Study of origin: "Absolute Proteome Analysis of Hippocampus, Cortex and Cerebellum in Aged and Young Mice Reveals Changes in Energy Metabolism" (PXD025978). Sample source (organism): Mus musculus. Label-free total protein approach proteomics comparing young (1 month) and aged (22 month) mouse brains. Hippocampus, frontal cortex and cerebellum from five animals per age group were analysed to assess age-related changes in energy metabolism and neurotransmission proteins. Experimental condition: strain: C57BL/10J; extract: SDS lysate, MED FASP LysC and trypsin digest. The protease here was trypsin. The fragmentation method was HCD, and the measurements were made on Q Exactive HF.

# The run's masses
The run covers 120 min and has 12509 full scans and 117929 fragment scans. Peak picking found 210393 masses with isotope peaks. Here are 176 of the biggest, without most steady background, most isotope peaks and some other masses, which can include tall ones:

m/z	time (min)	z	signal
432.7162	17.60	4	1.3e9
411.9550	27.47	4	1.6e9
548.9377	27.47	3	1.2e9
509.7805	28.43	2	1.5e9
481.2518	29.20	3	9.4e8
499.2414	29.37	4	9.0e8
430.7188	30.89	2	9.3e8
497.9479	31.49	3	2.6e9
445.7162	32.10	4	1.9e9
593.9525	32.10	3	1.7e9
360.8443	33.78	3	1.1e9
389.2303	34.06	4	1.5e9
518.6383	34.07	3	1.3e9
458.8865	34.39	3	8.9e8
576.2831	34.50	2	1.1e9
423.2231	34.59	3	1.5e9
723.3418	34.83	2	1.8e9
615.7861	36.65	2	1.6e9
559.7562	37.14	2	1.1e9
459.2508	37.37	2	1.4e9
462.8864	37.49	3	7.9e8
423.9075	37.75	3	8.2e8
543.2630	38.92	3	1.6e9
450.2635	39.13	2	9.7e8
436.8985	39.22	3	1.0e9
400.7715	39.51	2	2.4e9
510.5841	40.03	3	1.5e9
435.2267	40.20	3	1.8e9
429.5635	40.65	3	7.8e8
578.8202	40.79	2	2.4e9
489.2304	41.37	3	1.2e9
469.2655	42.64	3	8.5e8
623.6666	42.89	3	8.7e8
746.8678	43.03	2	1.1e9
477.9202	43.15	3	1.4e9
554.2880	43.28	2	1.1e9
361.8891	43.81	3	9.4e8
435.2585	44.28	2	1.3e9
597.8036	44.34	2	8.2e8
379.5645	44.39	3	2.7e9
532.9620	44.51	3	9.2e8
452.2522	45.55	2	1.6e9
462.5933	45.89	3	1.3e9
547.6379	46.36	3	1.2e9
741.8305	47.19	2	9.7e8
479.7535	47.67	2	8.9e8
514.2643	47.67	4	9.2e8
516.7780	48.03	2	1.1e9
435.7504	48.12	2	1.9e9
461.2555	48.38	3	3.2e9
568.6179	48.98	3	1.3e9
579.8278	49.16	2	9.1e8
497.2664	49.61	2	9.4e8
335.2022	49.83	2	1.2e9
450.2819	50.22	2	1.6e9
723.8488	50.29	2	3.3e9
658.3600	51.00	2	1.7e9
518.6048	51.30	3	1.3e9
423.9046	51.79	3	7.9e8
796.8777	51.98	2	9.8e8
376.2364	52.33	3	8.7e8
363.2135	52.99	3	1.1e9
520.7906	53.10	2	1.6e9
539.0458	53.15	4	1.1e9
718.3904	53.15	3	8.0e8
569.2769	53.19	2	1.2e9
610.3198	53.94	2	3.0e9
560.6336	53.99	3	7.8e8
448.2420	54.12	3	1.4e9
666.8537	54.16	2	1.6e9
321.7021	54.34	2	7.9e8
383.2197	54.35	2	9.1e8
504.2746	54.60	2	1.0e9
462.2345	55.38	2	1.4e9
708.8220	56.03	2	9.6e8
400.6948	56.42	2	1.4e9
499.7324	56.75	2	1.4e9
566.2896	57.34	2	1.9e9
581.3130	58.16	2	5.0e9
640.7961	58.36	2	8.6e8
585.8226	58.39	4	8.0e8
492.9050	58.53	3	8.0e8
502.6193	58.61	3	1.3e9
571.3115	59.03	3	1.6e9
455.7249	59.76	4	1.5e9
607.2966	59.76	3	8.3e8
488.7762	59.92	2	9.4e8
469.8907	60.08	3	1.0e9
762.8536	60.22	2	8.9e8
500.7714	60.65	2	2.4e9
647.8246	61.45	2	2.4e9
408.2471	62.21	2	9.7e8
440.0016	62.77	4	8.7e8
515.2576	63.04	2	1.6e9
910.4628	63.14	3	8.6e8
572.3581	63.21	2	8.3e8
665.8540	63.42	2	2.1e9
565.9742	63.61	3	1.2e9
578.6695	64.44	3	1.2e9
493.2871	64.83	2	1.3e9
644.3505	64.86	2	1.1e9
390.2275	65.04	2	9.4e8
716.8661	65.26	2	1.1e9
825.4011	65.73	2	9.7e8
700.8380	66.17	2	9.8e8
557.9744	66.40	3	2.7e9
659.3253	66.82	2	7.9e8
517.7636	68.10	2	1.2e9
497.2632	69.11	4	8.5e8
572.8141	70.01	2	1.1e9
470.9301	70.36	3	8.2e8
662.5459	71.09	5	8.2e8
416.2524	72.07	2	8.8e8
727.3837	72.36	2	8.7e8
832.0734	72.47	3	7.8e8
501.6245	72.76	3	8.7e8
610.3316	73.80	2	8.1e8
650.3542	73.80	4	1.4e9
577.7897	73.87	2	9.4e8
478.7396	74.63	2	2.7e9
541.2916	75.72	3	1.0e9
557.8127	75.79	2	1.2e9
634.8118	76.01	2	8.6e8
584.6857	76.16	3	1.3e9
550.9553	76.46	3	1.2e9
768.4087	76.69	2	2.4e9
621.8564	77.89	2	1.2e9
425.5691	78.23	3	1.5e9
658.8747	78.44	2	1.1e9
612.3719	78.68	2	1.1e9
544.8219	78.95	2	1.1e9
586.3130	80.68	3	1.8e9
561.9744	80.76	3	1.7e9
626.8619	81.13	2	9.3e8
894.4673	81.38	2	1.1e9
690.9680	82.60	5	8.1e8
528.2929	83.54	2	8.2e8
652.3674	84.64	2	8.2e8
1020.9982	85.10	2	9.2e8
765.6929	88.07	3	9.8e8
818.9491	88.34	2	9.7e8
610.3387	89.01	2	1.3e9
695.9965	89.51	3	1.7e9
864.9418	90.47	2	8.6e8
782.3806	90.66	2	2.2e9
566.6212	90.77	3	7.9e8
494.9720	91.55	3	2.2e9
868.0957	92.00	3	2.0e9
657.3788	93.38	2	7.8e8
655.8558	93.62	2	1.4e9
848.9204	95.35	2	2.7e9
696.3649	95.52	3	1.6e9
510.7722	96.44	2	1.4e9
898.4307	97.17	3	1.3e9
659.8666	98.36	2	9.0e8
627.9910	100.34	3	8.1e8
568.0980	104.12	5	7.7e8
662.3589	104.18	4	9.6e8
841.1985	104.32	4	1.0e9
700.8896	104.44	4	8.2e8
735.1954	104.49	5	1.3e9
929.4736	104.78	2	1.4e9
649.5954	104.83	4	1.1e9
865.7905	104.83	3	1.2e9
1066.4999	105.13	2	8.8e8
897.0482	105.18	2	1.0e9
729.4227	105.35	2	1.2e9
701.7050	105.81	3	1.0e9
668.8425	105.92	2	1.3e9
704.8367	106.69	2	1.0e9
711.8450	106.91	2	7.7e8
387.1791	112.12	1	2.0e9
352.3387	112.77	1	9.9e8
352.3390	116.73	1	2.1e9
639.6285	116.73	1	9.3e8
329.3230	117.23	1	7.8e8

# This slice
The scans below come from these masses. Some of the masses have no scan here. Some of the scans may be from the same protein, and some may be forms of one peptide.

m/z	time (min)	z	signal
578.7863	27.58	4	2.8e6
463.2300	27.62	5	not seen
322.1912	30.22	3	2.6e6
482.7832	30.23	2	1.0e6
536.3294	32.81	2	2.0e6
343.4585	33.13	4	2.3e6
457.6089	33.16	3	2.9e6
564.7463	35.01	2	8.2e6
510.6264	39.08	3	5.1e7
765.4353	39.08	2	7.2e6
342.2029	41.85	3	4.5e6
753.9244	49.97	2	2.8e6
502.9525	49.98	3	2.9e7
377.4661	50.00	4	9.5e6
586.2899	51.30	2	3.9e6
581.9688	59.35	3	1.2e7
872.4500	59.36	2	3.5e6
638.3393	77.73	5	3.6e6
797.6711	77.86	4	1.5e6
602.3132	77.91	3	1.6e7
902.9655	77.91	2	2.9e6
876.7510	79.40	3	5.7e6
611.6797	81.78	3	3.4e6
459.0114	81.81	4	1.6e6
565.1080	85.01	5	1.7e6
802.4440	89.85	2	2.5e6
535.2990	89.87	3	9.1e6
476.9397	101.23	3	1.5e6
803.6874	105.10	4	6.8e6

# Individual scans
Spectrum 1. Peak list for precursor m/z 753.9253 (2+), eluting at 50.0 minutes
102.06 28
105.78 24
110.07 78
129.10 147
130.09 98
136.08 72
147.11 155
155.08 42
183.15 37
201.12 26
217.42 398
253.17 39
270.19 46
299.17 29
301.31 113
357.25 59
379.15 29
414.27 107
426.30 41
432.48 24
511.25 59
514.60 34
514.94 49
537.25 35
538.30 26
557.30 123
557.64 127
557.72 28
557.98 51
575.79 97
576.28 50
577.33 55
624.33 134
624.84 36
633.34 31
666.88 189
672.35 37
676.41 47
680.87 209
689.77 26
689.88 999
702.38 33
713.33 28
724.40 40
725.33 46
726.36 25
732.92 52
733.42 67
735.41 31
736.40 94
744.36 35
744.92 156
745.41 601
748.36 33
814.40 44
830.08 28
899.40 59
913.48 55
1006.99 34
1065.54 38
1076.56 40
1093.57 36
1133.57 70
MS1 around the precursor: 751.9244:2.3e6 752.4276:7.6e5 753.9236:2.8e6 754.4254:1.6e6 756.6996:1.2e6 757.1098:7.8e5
Peaks accounted for:
y1 147.11
y3 357.25
y4 414.27
y5 577.33
y6 676.41
b2 270.19
b3 426.30
b8 1093.57
b10^2 624.33
b11^2 680.87
y1-H2O 129.10
y1-NH3 130.09
b2-NH3 253.17
b4-NH3 538.30
b7-NH3 913.48
b8-NH3 1076.56
b9-NH3 1133.57
b11-NH3^2 672.35
precursor-H2O^2 744.92
precursor-NH3^2 745.41
imm(E) 102.06
imm(Y) 136.08
Top hit: LRREFEVYGPIK (confidence 99%)

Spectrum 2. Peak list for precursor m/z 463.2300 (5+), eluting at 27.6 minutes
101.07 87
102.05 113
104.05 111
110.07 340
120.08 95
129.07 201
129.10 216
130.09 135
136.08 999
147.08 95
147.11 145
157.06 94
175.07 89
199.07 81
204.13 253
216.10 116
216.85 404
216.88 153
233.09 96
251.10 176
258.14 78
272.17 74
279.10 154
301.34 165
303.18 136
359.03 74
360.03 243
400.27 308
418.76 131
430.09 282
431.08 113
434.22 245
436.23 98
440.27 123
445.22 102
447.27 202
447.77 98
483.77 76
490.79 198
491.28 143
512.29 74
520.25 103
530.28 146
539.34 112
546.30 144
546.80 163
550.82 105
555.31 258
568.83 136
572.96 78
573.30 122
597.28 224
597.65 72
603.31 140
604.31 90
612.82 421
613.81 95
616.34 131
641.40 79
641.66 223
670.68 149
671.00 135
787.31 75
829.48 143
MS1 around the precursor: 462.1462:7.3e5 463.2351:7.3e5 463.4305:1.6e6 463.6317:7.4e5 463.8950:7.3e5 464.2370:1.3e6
Peaks accounted for:
y1 147.11
y3 400.27
y5 641.40
y7 829.48
y8^2 483.77
y9^2 512.29
y10^2 568.83
y16^3 603.31
y17^3 641.66
y18^3 670.68
b2 216.10
y1-H2O 129.10
y1-NH3 130.09
b2-NH3 199.07
PDLGH internal 520.25
imm(Q) 101.07
imm(E) 102.05
imm(H) 110.07
Top hit: TNSSDSERSPDLGHSTQIPRK (confidence 99%)

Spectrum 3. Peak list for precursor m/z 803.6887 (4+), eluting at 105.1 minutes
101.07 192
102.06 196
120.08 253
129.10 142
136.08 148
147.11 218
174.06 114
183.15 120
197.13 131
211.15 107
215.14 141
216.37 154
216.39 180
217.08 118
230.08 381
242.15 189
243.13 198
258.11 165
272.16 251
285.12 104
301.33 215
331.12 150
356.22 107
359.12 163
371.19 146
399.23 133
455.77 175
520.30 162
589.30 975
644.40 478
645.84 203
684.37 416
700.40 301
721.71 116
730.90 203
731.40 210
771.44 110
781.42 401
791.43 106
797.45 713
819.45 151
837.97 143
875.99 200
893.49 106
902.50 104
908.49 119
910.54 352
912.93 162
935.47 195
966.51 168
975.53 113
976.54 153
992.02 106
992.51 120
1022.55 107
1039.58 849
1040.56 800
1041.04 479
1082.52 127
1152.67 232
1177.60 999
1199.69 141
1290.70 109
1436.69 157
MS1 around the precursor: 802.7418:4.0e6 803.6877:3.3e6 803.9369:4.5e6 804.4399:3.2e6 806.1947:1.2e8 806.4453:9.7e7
Peaks accounted for:
y1 147.11
y7 700.40
y8 771.44
y9 908.49
y12 1177.60
y12^2 589.30
y13^2 645.84
y15^2 730.90
y16^2 781.42
y17^2 837.97
y19^2 966.51
b3 399.23
b6 684.37
b7 797.45
b8 910.54
b8^2 455.77
b9 1039.58
b9^2 520.30
b10 1152.67
b29^3 1022.55
y1-H2O 129.10
IP-CO internal 183.15
LT-H2O internal 197.13
IP internal 211.15
LT internal 215.14
LQ internal 242.15
EL internal 243.13
QE internal 258.11
LTG internal 272.16
ILE internal 356.22
ELQ internal 371.19
imm(Q) 101.07
imm(E) 102.06
y15^2+i 731.40
Top hit: RELEGVILELQEQLTGLIPGDHAPLAQGSK (confidence 99%)

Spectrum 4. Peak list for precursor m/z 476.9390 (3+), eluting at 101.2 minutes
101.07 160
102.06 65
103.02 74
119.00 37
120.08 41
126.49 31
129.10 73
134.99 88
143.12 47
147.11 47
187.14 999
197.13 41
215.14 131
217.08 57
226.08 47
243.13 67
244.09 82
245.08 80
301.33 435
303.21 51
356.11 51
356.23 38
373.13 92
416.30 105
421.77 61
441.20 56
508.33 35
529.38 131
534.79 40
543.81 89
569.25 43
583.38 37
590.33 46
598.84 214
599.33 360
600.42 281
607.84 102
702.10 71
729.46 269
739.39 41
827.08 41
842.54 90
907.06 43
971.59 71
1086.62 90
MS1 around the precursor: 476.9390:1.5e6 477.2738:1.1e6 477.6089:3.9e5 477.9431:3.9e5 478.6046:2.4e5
Peaks accounted for:
y1 147.11
y2 303.21
y3 416.30
y4 529.38
y5 600.42
y6 729.46
y7 842.54
y7^2 421.77
y8 971.59
y9 1086.62
y9^2 543.81
y10^2 607.84
b2 215.14
y1-H2O 129.10
y6-H2O^2 356.23
y10-H2O^2 598.84
y10-NH3^2 599.33
b2-H2O 197.13
b4-NH3 441.20
b5-H2O 569.25
a2 187.14
DE-CO internal 217.08
EI internal 243.13
QD internal 244.09
DE internal 245.08
QDE internal 373.13
imm(Q) 101.07
imm(E) 102.06
Top hit: TLQDEIEAILRK (confidence 99%)

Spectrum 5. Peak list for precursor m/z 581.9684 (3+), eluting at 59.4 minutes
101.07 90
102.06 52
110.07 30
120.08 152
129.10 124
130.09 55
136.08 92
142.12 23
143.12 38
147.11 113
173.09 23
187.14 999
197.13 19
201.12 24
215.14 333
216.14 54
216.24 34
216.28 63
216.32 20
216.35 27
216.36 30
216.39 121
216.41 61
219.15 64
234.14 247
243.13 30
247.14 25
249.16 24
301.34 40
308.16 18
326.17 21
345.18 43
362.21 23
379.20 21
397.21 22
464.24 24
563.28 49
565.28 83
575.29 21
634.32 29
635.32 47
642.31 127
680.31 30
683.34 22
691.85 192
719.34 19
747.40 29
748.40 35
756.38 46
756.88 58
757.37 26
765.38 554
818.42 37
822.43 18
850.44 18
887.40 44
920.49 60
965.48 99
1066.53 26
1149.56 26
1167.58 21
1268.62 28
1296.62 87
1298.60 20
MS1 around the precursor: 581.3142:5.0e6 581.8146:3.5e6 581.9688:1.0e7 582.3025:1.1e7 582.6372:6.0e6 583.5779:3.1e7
Peaks accounted for:
y1 147.11
y2 234.14
y4 464.24
y5 565.28
y6 680.31
y11^2 642.31
y12^2 691.85
y13^2 765.38
b2 215.14
b3 362.21
y1-H2O 129.10
y1-NH3 130.09
y2-H2O 216.14
y3-H2O 345.18
y3-H2O^2 173.09
y12-NH3^2 683.34
y13-H2O^2 756.38
b2-H2O 197.13
a2 187.14
FV-CO internal 219.15
FV internal 247.14
imm(E) 102.06
imm(F) 120.08
imm(Y) 136.08
y13-H2O^2+i 756.88
Top hit: TLFVARVNYDTTESK (confidence 99%)

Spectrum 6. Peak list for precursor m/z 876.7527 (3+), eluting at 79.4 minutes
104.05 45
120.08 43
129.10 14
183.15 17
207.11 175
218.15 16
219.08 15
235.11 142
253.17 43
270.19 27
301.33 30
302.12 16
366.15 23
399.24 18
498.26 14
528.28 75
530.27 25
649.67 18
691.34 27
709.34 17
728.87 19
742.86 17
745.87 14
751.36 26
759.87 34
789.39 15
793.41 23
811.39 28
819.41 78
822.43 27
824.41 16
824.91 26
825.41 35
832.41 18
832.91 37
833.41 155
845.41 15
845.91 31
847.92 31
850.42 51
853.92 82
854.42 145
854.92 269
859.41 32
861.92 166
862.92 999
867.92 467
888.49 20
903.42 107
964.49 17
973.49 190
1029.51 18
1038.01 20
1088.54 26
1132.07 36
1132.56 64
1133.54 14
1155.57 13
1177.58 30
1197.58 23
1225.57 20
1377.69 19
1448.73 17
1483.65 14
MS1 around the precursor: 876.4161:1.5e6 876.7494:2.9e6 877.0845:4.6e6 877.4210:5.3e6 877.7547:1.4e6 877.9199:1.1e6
Peaks accounted for:
y2 218.15
y8 888.49
y11 1177.58
y13 1377.69
y14 1448.73
y15^2 789.39
y16^2 824.91
y19^2 973.49
y20^2 1038.01
y21^2 1088.54
y22^2 1132.07
y23^2 1197.58
b2 235.11
b3 366.15
y1-H2O 129.10
y19-H2O^2 964.49
a2 207.11
PLSAE internal 498.26
imm(M) 104.05
imm(F) 120.08
y16^2+i 825.41
y22^2+i 1132.56
Top hit: SFMSTEPLSAEASLSSDSQRLGEAK (confidence 99%)

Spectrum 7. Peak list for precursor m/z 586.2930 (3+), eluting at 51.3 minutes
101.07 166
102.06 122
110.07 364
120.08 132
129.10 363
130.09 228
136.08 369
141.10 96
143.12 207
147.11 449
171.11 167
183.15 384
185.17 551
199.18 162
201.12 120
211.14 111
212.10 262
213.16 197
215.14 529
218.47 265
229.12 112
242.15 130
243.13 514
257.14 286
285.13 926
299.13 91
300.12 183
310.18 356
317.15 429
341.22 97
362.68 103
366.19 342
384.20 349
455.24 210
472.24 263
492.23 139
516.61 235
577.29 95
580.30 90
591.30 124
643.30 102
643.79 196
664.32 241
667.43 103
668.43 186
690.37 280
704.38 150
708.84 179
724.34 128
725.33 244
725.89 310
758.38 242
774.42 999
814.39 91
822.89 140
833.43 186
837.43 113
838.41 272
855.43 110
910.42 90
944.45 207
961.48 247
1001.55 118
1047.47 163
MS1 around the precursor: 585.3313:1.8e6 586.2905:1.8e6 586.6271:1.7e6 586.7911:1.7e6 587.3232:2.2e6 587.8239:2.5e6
Peaks accounted for: -
Top hit: no peptide assigned

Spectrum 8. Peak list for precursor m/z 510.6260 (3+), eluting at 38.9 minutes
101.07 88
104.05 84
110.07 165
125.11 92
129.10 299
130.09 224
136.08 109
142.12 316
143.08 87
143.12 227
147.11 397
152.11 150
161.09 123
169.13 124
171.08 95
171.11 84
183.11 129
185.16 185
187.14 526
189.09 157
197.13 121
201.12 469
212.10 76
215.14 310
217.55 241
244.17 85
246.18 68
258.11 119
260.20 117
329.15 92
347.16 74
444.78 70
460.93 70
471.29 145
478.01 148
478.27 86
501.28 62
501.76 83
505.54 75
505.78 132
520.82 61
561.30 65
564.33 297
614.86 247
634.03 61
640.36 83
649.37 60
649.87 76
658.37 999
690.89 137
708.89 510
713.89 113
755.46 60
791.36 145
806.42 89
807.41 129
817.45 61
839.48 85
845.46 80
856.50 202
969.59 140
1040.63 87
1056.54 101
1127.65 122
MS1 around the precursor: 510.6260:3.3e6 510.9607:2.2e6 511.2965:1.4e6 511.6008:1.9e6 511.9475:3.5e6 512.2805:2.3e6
Peaks accounted for:
y1 147.11
y2 260.20
y4 471.29
y6 755.46
y7 856.50
y8 969.59
y9 1040.63
y9^2 520.82
y10 1127.65
y10^2 564.33
y11^2 614.86
y12^2 658.37
y13^2 708.89
b2 215.14
y1-H2O 129.10
y1-NH3 130.09
y7-NH3 839.48
y12-H2O^2 649.37
b2-H2O 197.13
a2 187.14
TS-CO internal 161.09
TS-H2O internal 171.08
TS internal 189.09
PN internal 212.10
STSA internal 347.16
imm(Q) 101.07
y12-H2O^2+i 649.87
Top hit: LTSTSAITRQPNIK (confidence 99%)

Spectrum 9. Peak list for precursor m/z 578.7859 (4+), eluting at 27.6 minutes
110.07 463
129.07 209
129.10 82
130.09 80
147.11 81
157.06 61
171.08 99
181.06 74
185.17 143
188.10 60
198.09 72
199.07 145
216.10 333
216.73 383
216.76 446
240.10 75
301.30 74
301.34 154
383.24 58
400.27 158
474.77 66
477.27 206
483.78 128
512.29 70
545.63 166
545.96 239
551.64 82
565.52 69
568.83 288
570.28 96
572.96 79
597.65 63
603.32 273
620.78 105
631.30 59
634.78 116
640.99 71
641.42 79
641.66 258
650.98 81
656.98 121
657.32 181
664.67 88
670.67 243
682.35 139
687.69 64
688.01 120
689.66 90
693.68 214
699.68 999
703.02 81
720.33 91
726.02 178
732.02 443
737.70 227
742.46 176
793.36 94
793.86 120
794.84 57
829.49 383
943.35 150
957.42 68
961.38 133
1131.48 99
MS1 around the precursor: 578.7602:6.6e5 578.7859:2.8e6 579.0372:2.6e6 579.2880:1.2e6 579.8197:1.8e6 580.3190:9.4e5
Same neutral mass as scan 2, at another charge and at about the same time. Recurring here: scan 2's y3, y7, y8^2, y9^2, y10^2, y16^3, y17^3 and y18^3.
Peaks accounted for:
y1 147.11
y3 400.27
y6 742.46
y7 829.49
y8^2 483.78
y9^2 512.29
y10^2 568.83
y16^3 603.32
y17^3 641.66
y18^3 670.67
y19^3 699.68
y20^3 737.70
b2 216.10
y1-H2O 129.10
y1-NH3 130.09
y3-NH3 383.24
y8-H2O^2 474.77
b2-H2O 198.09
b2-NH3 199.07
a2 188.10
imm(H) 110.07
Top hit: TNSSDSERSPDLGHSTQIPRK (confidence 99%)

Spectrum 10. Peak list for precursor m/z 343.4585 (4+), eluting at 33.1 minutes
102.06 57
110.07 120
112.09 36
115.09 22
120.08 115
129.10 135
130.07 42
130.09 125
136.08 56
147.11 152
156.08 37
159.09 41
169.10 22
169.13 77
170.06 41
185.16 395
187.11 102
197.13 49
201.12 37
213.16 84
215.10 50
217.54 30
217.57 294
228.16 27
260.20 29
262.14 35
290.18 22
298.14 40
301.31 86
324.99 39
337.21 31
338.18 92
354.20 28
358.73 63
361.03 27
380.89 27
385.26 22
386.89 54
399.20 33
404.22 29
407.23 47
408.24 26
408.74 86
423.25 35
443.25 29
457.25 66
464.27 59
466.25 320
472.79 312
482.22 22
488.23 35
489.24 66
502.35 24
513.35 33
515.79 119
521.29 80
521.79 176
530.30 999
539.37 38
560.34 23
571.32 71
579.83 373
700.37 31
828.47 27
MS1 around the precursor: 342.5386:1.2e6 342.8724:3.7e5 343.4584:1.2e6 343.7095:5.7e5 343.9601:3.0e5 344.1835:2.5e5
Peaks accounted for:
y1 147.11
y6^2 358.73
y7^2 423.25
y8^2 472.79
y9^2 530.30
y10^2 579.83
y10^3 386.89
b2 213.16
y1-H2O 129.10
y1-NH3 130.09
y7-NH3 828.47
y8-NH3^2 464.27
y9-H2O^2 521.29
y9-NH3^2 521.79
y10-NH3^2 571.32
a2 185.16
VD-CO internal 187.11
TV internal 201.12
VD internal 215.10
imm(E) 102.06
imm(R-NH3) 112.09
Top hit: VLVDVERGRTVK (confidence 99%)

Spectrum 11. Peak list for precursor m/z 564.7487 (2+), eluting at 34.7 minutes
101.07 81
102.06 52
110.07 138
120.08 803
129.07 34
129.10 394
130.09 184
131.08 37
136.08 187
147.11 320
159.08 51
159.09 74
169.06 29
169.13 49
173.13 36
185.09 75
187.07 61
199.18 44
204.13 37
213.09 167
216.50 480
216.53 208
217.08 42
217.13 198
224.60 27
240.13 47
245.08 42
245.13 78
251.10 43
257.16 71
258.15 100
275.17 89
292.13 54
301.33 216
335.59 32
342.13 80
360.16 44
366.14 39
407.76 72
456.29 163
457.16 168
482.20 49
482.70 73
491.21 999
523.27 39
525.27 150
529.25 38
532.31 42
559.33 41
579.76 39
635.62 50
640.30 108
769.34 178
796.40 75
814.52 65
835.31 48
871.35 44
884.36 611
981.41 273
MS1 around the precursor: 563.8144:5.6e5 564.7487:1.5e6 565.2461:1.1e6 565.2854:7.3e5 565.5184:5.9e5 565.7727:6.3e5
Peaks accounted for:
y1 147.11
y2 275.17
y4 525.27
y5 640.30
y6 769.34
y7 884.36
y8 981.41
y8^2 491.21
b2 245.13
b3 360.16
y1-H2O 129.10
y1-NH3 130.09
y2-H2O 257.16
y2-NH3 258.15
y8-H2O^2 482.20
y8-NH3^2 482.70
a2 217.13
PD-CO internal 185.09
PD internal 213.09
DE-CO internal 217.08
DE internal 245.08
SY internal 251.10
YQ internal 292.13
PDE internal 342.13
PDED internal 457.16
imm(Q) 101.07
imm(E) 102.06
imm(F) 120.08
imm(Y) 136.08
Top hit: FPDEDSYQK (confidence 90%)

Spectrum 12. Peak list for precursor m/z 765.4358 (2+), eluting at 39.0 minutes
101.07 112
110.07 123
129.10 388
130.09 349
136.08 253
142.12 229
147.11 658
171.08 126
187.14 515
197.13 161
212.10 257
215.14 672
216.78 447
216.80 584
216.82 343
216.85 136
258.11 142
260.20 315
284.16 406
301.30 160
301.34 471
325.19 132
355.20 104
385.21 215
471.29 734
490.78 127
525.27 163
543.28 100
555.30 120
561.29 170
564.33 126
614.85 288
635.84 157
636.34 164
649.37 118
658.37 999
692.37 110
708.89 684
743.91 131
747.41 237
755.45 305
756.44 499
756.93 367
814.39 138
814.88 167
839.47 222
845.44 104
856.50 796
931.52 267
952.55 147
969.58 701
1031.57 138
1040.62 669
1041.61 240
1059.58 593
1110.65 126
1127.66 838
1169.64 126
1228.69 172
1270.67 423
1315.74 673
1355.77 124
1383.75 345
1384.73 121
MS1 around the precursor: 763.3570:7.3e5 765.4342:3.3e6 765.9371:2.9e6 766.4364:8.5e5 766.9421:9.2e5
Same neutral mass as scan 8, in a different charge state and at about the same time. The peaks in common include scan 8's y7, y8, y9, y10, y10^2, y11^2, y12^2 and y13^2.
Peaks accounted for:
y1 147.11
y2 260.20
y4 471.29
y6 755.45
y7 856.50
y8 969.58
y9 1040.62
y10 1127.66
y10^2 564.33
y11 1228.69
y11^2 614.85
y12 1315.74
y12^2 658.37
y13^2 708.89
b2 215.14
b6 561.29
b9 931.52
b10 1059.58
b12 1270.67
b12^2 635.84
b13 1383.75
b13^2 692.37
y1-H2O 129.10
y1-NH3 130.09
y7-NH3 839.47
y8-NH3 952.55
y12-H2O^2 649.37
b2-H2O 197.13
b3-H2O 284.16
b4-H2O 385.21
b6-H2O 543.28
a2 187.14
a13 1355.77
precursor-H2O^2 756.44
precursor-NH3^2 756.93
PN internal 212.10
PNI internal 325.19
imm(Q) 101.07
b12^2+i 636.34
Top hit: LTSTSAITRQPNIK (confidence 99%)

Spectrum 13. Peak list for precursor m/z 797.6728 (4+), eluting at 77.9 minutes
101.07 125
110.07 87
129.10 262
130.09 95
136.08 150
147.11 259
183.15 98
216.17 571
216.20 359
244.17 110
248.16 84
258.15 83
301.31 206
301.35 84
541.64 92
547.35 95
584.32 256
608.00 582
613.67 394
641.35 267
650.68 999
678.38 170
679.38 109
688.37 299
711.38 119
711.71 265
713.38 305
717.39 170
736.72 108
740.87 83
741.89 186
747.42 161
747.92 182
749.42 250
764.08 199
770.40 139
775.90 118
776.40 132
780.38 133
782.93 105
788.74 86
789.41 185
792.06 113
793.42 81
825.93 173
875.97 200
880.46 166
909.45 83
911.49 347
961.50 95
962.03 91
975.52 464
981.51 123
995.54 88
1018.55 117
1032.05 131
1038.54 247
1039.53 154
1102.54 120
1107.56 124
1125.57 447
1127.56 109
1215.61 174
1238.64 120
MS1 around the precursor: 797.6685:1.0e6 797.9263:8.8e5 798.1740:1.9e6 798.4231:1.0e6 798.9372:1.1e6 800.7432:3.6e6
Peaks accounted for:
y1 147.11
y2 248.16
y5 547.35
y6 678.38
y7 749.42
y8 880.46
y9 981.51
y10 1038.54
y11 1125.57
y12 1238.64
b13^2 747.42
b14^2 782.93
b16^2 875.97
b16^3 584.32
b17^2 911.49
b17^3 608.00
b18^2 975.52
b18^3 650.68
b19^2 1032.05
b19^3 688.37
b20^3 717.39
y1-H2O 129.10
y1-NH3 130.09
y11-H2O 1107.56
precursor-NH3^4 793.42
LSG internal 258.15
imm(Q) 101.07
imm(H) 110.07
b13^2+i 747.92
Top hit: SVFRSVQVSRLPHAGEAQLSGTMAMTVVTK (confidence 90%)

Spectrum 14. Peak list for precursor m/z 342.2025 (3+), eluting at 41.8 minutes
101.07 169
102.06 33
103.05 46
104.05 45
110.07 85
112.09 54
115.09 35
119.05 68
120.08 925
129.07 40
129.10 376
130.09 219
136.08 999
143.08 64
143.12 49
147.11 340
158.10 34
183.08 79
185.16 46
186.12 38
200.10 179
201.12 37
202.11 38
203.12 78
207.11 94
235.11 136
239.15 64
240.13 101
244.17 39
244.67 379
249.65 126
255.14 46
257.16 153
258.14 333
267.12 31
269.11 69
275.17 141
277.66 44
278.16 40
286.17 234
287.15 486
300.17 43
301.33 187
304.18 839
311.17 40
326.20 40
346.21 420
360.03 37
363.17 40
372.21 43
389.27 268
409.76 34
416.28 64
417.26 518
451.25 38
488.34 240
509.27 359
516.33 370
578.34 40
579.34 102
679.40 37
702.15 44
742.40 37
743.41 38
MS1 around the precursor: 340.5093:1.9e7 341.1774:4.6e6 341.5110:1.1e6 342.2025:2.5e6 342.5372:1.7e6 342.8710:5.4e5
Peaks accounted for:
y1 147.11
y2 275.17
y3 346.21
y4 509.27
y4^2 255.14
b2 304.18
b3 417.26
b4 516.33
y1-H2O 129.10
y1-NH3 130.09
y2-H2O 257.16
y2-NH3 258.14
b2-NH3 287.15
a3 389.27
a4 488.34
AQ internal 200.10
YA-CO internal 207.11
YA internal 235.11
YAQ internal 363.17
imm(Q) 101.07
imm(R-NH3) 112.09
imm(F) 120.08
imm(Y) 136.08
Top hit: FRIVYAQK (confidence 99%)

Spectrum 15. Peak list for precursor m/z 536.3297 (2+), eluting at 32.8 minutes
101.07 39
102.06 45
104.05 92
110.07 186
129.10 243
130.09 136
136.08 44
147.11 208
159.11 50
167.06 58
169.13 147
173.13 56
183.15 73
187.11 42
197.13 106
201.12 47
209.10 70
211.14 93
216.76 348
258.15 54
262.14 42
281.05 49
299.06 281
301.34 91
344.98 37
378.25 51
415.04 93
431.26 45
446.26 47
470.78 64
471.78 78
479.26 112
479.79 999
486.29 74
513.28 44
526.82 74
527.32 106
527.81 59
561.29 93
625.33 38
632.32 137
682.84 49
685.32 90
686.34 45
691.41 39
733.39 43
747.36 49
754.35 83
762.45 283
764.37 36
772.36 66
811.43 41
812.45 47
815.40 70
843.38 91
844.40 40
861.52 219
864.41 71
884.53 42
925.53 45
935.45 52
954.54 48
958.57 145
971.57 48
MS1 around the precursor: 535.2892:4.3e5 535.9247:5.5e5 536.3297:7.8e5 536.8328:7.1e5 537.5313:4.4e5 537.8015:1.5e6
Peaks accounted for: -
Top hit: unknown

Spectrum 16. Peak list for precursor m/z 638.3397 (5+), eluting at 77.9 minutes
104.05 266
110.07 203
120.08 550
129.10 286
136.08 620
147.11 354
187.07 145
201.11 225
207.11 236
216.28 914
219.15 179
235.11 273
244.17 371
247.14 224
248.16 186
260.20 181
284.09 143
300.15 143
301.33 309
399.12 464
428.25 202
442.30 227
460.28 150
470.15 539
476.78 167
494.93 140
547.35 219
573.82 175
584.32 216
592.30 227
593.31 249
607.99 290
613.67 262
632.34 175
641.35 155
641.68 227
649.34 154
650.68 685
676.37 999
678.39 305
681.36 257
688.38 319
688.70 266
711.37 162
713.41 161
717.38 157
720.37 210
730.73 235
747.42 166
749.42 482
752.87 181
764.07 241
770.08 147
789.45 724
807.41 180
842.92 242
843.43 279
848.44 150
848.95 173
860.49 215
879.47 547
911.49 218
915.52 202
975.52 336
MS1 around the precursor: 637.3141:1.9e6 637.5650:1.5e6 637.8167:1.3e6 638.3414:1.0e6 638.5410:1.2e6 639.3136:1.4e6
Same neutral mass as scan 13, at another charge and at about the same time. Recurring here: that scan's b18^3, b19^3, b20^3, y1, y2, y5, y6 and y7.
Peaks accounted for:
y1 147.11
y2 248.16
y5 547.35
y6 678.39
y7 749.42
b6 676.37
b10^2 573.82
b13^2 747.42
b16^3 584.32
b17^2 911.49
b17^3 607.99
b18^2 975.52
b18^3 650.68
b19^3 688.38
b20^3 717.38
b22^3 770.08
y1-H2O 129.10
imm(M) 104.05
imm(H) 110.07
imm(F) 120.08
Top hit: SVFRSVQVSRLPHAGEAQLSGTMAMTVVTK (confidence 90%)

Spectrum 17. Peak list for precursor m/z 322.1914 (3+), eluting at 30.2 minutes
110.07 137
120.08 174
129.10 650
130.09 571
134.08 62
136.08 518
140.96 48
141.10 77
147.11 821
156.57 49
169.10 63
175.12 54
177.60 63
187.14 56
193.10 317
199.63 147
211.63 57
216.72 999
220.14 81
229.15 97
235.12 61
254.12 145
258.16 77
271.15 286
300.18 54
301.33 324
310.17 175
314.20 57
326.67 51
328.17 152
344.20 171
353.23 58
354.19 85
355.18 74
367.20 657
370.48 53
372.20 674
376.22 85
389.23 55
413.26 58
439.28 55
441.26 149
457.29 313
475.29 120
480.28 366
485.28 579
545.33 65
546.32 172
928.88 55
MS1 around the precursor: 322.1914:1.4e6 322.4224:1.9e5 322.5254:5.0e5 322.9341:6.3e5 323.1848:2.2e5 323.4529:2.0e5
Peaks accounted for:
y1 147.11
y2 310.17
y3 367.20
y4 480.28
b2 271.15
b3 372.20
b4 485.28
y1-H2O 129.10
y1-NH3 130.09
b2-NH3 254.12
b3-H2O 354.19
b3-H2O^2 177.60
a3 344.20
a4 457.29
RT internal 258.16
imm(Y) 136.08
Top hit: NRTILGYK (confidence 99%)

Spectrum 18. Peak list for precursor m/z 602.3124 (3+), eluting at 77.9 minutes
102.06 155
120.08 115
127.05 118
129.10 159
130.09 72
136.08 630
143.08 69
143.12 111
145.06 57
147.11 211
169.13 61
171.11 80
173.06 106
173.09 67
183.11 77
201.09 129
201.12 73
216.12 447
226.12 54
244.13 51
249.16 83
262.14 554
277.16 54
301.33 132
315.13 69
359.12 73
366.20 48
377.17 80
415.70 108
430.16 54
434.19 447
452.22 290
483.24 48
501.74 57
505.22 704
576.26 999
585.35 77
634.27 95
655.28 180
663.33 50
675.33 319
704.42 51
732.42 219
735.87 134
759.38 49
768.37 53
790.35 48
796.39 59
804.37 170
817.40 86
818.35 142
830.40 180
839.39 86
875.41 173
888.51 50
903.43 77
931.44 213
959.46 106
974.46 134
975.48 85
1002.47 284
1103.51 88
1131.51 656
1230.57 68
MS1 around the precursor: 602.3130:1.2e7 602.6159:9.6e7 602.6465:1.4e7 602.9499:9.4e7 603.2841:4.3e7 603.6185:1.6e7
Peaks accounted for:
y1 147.11
y4 505.22
y5 634.27
y7 830.40
y7^2 415.70
y9 974.46
y14^2 759.38
b3^2 201.12
b5 585.35
b6 732.42
b8 888.51
y1-H2O 129.10
y1-NH3 130.09
a6 704.42
imm(E) 102.06
imm(F) 120.08
Top hit: MRIIAFVGSPVEDNEK (confidence 99%)
Probably mixed in: GDYYRYLAEVAAGDDK/3 at m/z 602.61, with b2 173.06, y2 262.14, y3 377.17, y4 434.19, y6 576.26, b5 655.28, y7 675.33, y8 804.37, b6 818.35, y9 875.41, b7 931.44, b8 1002.47, b9 1131.51

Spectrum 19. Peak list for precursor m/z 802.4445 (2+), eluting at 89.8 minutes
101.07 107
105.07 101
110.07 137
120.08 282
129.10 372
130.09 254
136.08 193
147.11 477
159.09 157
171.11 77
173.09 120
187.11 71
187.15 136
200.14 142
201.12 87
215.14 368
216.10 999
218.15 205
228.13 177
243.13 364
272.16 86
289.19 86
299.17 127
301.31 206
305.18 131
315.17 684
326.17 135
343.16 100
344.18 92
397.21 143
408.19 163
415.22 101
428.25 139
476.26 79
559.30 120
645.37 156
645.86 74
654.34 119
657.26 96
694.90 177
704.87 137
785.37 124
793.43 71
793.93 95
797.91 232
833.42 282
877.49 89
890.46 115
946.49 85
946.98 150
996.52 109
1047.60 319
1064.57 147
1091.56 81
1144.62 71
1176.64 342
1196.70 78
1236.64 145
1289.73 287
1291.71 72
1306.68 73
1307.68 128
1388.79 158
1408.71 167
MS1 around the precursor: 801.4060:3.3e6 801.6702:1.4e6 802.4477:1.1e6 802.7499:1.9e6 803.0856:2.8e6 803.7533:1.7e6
Peaks accounted for:
y1 147.11
y2 218.15
y3 305.18
y4 408.19
y8 877.49
y10 1047.60
y11 1176.64
y12 1289.73
y12^2 645.37
y13 1388.79
y13^2 694.90
b2 216.10
b3 315.17
b4 428.25
b11 1196.70
y1-H2O 129.10
y1-NH3 130.09
y2-H2O 200.14
y2-NH3 201.12
precursor-H2O^2 793.43
precursor-NH3^2 793.93
GI internal 171.11
IE-CO internal 215.14
QV internal 228.13
IE internal 243.13
imm(Q) 101.07
Top hit: SQVIEGISRLICSAK (confidence 99%)

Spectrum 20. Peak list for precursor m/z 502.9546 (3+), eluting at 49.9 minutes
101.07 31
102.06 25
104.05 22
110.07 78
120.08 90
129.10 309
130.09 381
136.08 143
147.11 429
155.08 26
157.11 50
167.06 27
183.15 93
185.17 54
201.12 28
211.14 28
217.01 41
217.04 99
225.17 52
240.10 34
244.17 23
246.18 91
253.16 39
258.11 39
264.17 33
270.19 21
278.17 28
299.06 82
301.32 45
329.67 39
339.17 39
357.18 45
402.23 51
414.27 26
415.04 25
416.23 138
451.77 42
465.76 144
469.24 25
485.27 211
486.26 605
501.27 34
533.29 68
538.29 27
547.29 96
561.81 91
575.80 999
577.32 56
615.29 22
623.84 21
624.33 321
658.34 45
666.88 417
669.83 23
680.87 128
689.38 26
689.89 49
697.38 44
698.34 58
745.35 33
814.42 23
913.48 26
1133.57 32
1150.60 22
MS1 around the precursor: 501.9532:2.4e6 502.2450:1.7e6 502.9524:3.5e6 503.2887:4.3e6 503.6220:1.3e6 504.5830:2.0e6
Same neutral mass as scan 1, in a different charge state and at about the same time. The peaks in common include scan 1's b2, b10^2, b11^2, y1 and y4.
Peaks accounted for:
y1 147.11
y4 414.27
y11^2 697.38
b2 270.19
b4^2 278.17
b6^2 416.23
b7^2 465.76
b8^2 547.29
b9 1150.60
b9^2 575.80
b10^2 624.33
b11^2 680.87
y1-H2O 129.10
y1-NH3 130.09
b2-NH3 253.16
b6-NH3 814.42
b7-NH3 913.48
b8-H2O^2 538.29
b9-NH3 1133.57
GP internal 155.08
PI-CO internal 183.15
PI internal 211.14
imm(E) 102.06
imm(F) 120.08
imm(Y) 136.08
Top hit: LRREFEVYGPIK (confidence 99%)

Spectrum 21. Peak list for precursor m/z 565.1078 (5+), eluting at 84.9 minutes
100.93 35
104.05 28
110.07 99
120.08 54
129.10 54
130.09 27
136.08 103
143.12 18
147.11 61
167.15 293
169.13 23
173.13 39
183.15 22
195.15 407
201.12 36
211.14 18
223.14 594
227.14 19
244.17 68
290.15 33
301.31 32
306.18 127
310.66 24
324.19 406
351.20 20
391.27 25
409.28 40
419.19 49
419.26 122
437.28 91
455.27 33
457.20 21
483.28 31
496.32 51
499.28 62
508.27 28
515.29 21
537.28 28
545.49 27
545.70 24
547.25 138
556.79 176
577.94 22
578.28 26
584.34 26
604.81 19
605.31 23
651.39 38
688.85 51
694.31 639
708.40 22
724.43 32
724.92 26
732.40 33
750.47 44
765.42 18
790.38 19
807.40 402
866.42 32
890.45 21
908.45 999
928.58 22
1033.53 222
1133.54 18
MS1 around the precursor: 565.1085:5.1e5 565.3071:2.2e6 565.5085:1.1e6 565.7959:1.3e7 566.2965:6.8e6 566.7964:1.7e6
Peaks accounted for:
y1 147.11
y9^2 496.32
y13^2 724.43
y13^3 483.28
y1-H2O 129.10
y1-NH3 130.09
y6-NH3 651.39
a2 169.13
imm(H) 110.07
imm(F) 120.08
imm(Y) 136.08
Top hit: VPGSIQHVYGAQHPPFDPLLHGTLLK (confidence 60%)

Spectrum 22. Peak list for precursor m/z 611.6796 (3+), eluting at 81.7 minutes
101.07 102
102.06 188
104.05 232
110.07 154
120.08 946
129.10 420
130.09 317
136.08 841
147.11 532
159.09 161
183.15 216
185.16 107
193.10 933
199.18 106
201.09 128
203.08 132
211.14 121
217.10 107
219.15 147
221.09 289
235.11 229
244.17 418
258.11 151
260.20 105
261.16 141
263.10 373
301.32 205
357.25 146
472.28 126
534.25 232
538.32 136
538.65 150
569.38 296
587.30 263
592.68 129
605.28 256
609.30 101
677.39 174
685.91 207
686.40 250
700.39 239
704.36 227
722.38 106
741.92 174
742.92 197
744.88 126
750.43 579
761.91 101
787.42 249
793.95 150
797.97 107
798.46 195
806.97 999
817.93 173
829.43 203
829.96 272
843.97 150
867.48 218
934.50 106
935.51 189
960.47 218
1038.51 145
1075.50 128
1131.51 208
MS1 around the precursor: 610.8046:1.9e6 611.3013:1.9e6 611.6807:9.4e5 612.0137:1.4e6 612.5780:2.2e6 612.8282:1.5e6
Peaks accounted for:
y1 147.11
y2 260.20
y11^2 685.91
y12^2 750.43
y13^2 806.97
y13^3 538.32
b2 221.09
b13^2 787.42
b14^2 843.97
y1-H2O 129.10
y1-NH3 130.09
y5-NH3 587.30
y11-NH3^2 677.39
y12-NH3^2 741.92
y13-H2O^2 797.97
y13-NH3^2 798.46
b2-H2O 203.08
a2 193.10
imm(Q) 101.07
imm(E) 102.06
imm(Y) 136.08
y13^3+i 538.65
Top hit: GYLEELVRLRESQLK (confidence 90%)
Probably mixed in: GDYFRYLSEVASGENK/3 at m/z 612.30, with y2 261.16, y5 534.25, y6 605.28, y7 704.36, b9 1131.51

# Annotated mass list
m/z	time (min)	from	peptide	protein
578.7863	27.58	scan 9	TNSSDSERSPDLGHSTQIPRK	Pacs1
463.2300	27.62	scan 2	TNSSDSERSPDLGHSTQIPRK	Pacs1
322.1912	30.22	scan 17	NRTILGYK	Pacs1 (or a close relative)
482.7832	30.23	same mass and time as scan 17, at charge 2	NRTILGYK	Pacs1 (or a close relative)
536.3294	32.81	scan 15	not assigned	-
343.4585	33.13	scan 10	VLVDVERGRTVK	Snrnp70
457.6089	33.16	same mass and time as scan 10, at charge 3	VLVDVERGRTVK	Snrnp70
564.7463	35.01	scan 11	FPDEDSYQK	Pacs1
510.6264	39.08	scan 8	LTSTSAITRQPNIK	Pacs1
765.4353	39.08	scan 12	LTSTSAITRQPNIK	Pacs1
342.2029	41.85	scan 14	FRIVYAQK	Rundc3a
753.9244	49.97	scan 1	LRREFEVYGPIK	Snrnp70
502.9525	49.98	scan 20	LRREFEVYGPIK	Snrnp70
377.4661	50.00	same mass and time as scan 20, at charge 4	LRREFEVYGPIK	Snrnp70
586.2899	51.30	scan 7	not assigned	-
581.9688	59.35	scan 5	TLFVARVNYDTTESK	Snrnp70
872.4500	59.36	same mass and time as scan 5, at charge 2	TLFVARVNYDTTESK	Snrnp70
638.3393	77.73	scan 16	SVFRSVQVSRLPHAGEAQLSGTMAMTVVTK	Pacs1
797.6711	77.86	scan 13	SVFRSVQVSRLPHAGEAQLSGTMAMTVVTK	Pacs1
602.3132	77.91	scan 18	MRIIAFVGSPVEDNEK	Psmd4
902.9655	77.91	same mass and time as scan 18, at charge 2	MRIIAFVGSPVEDNEK	Psmd4
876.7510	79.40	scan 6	SFMSTEPLSAEASLSSDSQRLGEAK	Rundc3a
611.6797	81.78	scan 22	GYLEELVRLRESQLK	Rundc3a
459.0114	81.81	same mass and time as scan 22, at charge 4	GYLEELVRLRESQLK	Rundc3a
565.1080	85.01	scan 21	VPGSIQHVYGAQHPPFDPLLHGTLLK (uncertain)	Tbc1d22a, if the peptide is right
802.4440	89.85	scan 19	SQVIEGISRLICSAK	Pacs1
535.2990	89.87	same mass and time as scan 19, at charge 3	SQVIEGISRLICSAK	Pacs1
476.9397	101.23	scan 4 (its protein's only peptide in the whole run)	TLQDEIEAILRK	Mtr (rests on one peptide)
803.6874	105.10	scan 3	RELEGVILELQEQLTGLIPGDHAPLAQGSK	Rundc3a

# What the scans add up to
- Scans 1, 5, 10 and 20: 3 peptides of U1 small nuclear ribonucleoprotein 70 kDa (Snrnp70, Q62376). These scans cover residues 104-130 and 174-185 of its 448 residues.
- Scans 2, 8, 9, 11, 12, 13, 16, 17 and 19: 6 peptides of Phosphofurin acidic cluster sorting protein 1 (Pacs1, Q8K212). These scans cover residues 200-207, 316-329, 524-544, 734-742, 849-878 and 902-916 of its 961 residues. 1 of the peptides could also come from a close relative.
- Scans 3, 6, 14 and 22: 4 peptides of RUN domain-containing protein 3A (Rundc3a, O08576). These scans cover residues 258-280, 305-334 and 366-390 of its 446 residues.